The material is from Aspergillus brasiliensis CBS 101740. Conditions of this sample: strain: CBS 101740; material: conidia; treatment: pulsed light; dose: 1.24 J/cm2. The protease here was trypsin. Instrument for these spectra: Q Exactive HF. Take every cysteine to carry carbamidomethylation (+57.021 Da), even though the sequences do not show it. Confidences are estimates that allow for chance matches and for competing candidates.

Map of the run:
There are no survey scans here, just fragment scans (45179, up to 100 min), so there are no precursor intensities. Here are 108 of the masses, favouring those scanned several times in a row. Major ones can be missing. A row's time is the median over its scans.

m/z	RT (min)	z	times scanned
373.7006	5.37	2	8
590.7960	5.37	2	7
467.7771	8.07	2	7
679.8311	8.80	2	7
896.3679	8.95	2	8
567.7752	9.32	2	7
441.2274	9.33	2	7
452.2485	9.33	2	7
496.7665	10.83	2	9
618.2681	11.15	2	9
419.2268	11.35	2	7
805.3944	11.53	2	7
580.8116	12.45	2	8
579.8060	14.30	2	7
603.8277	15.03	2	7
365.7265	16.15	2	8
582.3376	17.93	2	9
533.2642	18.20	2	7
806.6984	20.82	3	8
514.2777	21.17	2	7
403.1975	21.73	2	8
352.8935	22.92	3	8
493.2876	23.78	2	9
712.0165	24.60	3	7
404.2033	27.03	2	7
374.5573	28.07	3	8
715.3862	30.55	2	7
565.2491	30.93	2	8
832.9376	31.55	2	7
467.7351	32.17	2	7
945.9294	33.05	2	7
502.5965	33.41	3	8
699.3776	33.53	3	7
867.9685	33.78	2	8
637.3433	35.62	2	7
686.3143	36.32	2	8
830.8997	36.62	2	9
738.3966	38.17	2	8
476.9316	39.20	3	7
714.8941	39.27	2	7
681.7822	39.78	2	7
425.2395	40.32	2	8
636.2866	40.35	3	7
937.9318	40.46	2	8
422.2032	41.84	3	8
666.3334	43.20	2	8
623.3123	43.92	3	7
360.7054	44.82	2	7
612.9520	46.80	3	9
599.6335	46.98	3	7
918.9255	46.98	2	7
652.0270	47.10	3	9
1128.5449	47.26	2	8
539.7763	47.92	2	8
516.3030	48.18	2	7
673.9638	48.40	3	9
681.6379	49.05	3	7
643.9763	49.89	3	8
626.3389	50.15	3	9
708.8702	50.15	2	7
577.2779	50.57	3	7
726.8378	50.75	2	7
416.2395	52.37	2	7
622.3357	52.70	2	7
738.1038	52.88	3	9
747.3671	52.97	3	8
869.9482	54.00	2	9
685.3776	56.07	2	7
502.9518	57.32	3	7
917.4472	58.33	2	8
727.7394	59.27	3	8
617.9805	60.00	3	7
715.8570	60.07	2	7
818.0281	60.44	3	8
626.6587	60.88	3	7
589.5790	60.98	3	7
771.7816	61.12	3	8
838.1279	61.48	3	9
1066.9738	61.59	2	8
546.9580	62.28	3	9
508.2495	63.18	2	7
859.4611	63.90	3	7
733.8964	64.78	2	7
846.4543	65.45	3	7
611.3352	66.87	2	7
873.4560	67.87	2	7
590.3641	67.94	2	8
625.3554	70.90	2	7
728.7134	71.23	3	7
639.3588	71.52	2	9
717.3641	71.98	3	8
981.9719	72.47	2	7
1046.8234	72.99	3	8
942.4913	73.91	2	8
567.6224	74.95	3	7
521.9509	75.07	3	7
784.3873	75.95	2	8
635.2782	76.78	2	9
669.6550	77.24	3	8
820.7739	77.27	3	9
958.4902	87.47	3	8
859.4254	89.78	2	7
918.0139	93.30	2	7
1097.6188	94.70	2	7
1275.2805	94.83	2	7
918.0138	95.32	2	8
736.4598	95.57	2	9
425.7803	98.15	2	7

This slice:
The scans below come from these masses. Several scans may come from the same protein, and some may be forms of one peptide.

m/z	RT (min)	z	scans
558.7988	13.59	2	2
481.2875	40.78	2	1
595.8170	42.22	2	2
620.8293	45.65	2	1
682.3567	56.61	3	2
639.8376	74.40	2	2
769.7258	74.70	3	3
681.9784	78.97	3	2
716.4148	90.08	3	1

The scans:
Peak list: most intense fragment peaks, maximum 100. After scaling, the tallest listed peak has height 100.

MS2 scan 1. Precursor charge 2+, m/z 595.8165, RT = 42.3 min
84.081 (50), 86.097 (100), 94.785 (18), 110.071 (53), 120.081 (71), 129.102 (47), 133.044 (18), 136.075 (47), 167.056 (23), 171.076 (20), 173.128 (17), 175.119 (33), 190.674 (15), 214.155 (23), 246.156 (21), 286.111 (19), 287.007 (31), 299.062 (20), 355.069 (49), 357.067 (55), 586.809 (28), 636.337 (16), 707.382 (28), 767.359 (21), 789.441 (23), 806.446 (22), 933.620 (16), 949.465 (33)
Peak identities:
| m/z | ion |
|---|---|
| 86.097 | Imm-L/I |
| 120.081 | Imm-F |
| 175.119 | y1 |
| 286.111 | b3 |
| 586.809 | precursor-H2O++ |
| 636.337 | y6 |
| 707.382 | y7 |
| 789.441 | y8-NH3 |
| 806.446 | y8 |
Best candidate: NGNVVAGGSLFR - 75%; else another sequence or form - 25%
Source protein: MIF4G domain-containing protein (ASPBRDRAFT_195873, A0A1L9UJ41), if the peptide is right

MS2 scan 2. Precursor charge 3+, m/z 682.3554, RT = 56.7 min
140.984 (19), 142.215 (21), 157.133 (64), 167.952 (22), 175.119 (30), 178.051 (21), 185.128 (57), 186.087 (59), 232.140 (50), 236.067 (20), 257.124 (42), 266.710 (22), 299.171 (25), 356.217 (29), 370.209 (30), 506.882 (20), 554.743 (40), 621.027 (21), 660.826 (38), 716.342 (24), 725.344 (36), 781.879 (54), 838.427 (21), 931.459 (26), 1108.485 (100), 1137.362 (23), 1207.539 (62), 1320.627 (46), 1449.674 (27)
Peak identities:
| m/z | ion |
|---|---|
| 157.133 | a2 |
| 175.119 | y1 |
| 185.128 | b2 |
| 186.087 | internal GQ |
| 232.140 | y2 |
| 257.124 | internal AGQ |
| 299.171 | internal GQL |
| 356.217 | internal LLE |
| 370.209 | b4 |
| 554.743 | y10++ |
| 660.826 | y12++ |
| 716.342 | y13-H2O++ |
| 725.344 | y13++ |
| 781.879 | y14++ |
| 838.427 | y15++ |
| 1108.485 | y10 |
| 1207.539 | y11 |
| 1320.627 | y12 |
| 1449.674 | y13 |
Best candidate: IAGQLLEIVSQSKDESDGR - 99%
Source protein: MIF4G domain-containing protein (ASPBRDRAFT_195873, A0A1L9UJ41)

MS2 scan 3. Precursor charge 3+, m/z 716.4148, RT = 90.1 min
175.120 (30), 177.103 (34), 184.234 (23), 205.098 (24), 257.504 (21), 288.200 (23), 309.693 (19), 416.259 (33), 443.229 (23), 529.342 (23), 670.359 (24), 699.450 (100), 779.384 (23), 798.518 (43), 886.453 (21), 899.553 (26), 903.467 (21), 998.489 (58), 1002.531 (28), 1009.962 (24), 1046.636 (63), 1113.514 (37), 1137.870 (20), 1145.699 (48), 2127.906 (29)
Peak identities:
| m/z | ion |
|---|---|
| 175.120 | y1 |
| 288.200 | y2 |
| 416.259 | y4 |
| 443.229 | b8-H2O++ |
| 529.342 | y5 |
| 670.359 | b6-H2O |
| 699.450 | y7 |
| 798.518 | y8 |
| 899.553 | y9 |
| 903.467 | b8 |
| 1002.531 | b9 |
| 1046.636 | y10 |
| 1145.699 | y11 |
Best candidate: M[Oxidation]KADLLNTVVFTVGLLAGLR - 99%
Source protein: Phosphoacetylglucosamine mutase (ASPBRDRAFT_629961, A0A1L9UG57)

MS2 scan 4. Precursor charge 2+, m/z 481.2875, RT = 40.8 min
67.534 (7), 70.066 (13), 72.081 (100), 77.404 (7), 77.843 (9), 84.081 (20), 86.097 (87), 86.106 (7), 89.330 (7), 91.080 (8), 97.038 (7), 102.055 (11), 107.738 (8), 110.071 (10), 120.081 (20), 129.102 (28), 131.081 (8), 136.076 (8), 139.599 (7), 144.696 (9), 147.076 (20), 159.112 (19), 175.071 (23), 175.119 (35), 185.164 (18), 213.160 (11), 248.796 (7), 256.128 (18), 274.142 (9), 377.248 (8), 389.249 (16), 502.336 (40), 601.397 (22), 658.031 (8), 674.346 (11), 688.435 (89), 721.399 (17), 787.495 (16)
Peak identities:
| m/z | ion |
|---|---|
| 72.081 | Imm-V |
| 86.097 | Imm-L/I |
| 147.076 | a2 |
| 175.071 | b2 |
| 175.119 | y1 |
| 185.164 | internal VL-CO |
| 213.160 | internal VL |
| 256.128 | b3-H2O |
| 274.142 | b3 |
| 389.249 | y3 |
| 502.336 | y4 |
| 601.397 | y5 |
| 688.435 | y6 |
| 787.495 | y7 |
Best candidate: SSVSVLLTR - 99%
Source protein: Coatomer subunit gamma (ASPBRDRAFT_54474, A0A1L9ULW1)

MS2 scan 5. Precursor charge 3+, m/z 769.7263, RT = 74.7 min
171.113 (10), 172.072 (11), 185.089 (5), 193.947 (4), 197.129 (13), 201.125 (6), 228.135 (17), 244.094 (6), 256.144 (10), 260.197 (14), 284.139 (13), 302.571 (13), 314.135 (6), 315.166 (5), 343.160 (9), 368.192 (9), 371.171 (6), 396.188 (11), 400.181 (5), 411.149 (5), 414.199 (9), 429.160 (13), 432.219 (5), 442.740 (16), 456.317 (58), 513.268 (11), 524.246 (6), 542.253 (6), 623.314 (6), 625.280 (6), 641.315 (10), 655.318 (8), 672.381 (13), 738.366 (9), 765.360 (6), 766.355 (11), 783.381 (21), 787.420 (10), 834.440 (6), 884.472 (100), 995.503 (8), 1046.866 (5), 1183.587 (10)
Peak identities: none made
Best candidate: unidentified

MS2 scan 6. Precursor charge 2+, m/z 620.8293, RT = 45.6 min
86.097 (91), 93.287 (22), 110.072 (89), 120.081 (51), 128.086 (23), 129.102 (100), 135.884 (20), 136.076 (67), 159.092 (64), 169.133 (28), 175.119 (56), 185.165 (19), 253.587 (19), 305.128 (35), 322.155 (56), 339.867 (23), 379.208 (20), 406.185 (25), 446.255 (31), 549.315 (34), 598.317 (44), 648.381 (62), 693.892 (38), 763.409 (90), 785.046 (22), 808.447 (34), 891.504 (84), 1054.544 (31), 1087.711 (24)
Peak identities:
| m/z | ion |
|---|---|
| 86.097 | Imm-L/I |
| 120.081 | Imm-F |
| 136.076 | Imm-Y |
| 159.092 | Imm-W |
| 175.119 | y1 |
| 322.155 | a2 |
| 379.208 | y3 |
| 446.255 | y8++ |
| 549.315 | y5 |
| 648.381 | y6 |
| 763.409 | y7 |
| 891.504 | y8 |
Best candidate: WYKDVGLGFR - 99%
Source protein: Small ribosomal subunit protein uS17 N-terminal domain-containing protein (ASPBRDRAFT_65192, A0A1L9UML9)

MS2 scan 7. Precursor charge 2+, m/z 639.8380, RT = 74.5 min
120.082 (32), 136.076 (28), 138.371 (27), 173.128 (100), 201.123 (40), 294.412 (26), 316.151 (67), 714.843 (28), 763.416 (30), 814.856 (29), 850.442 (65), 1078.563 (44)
Peak identities:
| m/z | ion |
|---|---|
| 120.082 | Imm-F |
| 173.128 | a2 |
| 201.123 | b2 |
| 316.151 | b3 |
| 763.416 | y6 |
| 850.442 | y7 |
| 1078.563 | y9 |
Best candidate: SLDLSVQDVFR - 90%
Source protein: Amidohydrolase-related domain-containing protein (ASPBRDRAFT_112027, A0A1L9V0X2)

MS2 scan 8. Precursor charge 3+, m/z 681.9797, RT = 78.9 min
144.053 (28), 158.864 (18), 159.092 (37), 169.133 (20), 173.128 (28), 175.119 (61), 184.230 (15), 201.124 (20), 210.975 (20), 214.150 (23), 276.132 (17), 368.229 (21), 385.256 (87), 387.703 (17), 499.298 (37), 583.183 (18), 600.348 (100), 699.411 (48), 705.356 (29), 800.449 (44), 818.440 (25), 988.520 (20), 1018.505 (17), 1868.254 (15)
Peak identities: none made
Best candidate: none found

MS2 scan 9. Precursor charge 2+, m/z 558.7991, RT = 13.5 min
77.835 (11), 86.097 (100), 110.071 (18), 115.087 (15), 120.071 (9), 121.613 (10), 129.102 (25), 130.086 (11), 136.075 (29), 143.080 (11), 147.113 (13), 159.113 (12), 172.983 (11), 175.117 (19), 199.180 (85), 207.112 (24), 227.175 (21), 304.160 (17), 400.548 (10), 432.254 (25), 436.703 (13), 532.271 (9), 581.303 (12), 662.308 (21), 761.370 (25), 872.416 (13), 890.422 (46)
Peak identities:
| m/z | ion |
|---|---|
| 86.097 | Imm-L/I |
| 175.117 | y1 |
| 199.180 | a2 |
| 227.175 | b2 |
| 436.703 | y8-H2O++ |
| 662.308 | y6 |
| 761.370 | y7 |
| 872.416 | y8-H2O |
| 890.422 | y8 |
Best candidate: LLEVDEGVSR - 90%
Source protein: N-acetyltransferase domain-containing protein (ASPBRDRAFT_45249, A0A1L9UE37)

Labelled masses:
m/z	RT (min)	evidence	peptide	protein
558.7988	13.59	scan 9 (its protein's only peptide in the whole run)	LLEVDEGVSR	N-acetyltransferase domain-containing protein (A0A1L9UE37) (rests on one peptide)
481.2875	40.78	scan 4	SSVSVLLTR	Coatomer subunit gamma (A0A1L9ULW1)
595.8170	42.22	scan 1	NGNVVAGGSLFR (uncertain)	MIF4G domain-containing protein (A0A1L9UJ41), if the peptide is right
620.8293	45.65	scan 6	WYKDVGLGFR	Small ribosomal subunit protein uS17 N-terminal domain-containing protein (A0A1L9UML9)
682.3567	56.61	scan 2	IAGQLLEIVSQSKDESDGR	MIF4G domain-containing protein (A0A1L9UJ41)
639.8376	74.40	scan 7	SLDLSVQDVFR	Amidohydrolase-related domain-containing protein (A0A1L9V0X2)
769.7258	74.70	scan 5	unknown	-
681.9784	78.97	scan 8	unknown	-
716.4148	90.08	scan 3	M[Oxidation]KADLLNTVVFTVGLLAGLR	Phosphoacetylglucosamine mutase (A0A1L9UG57)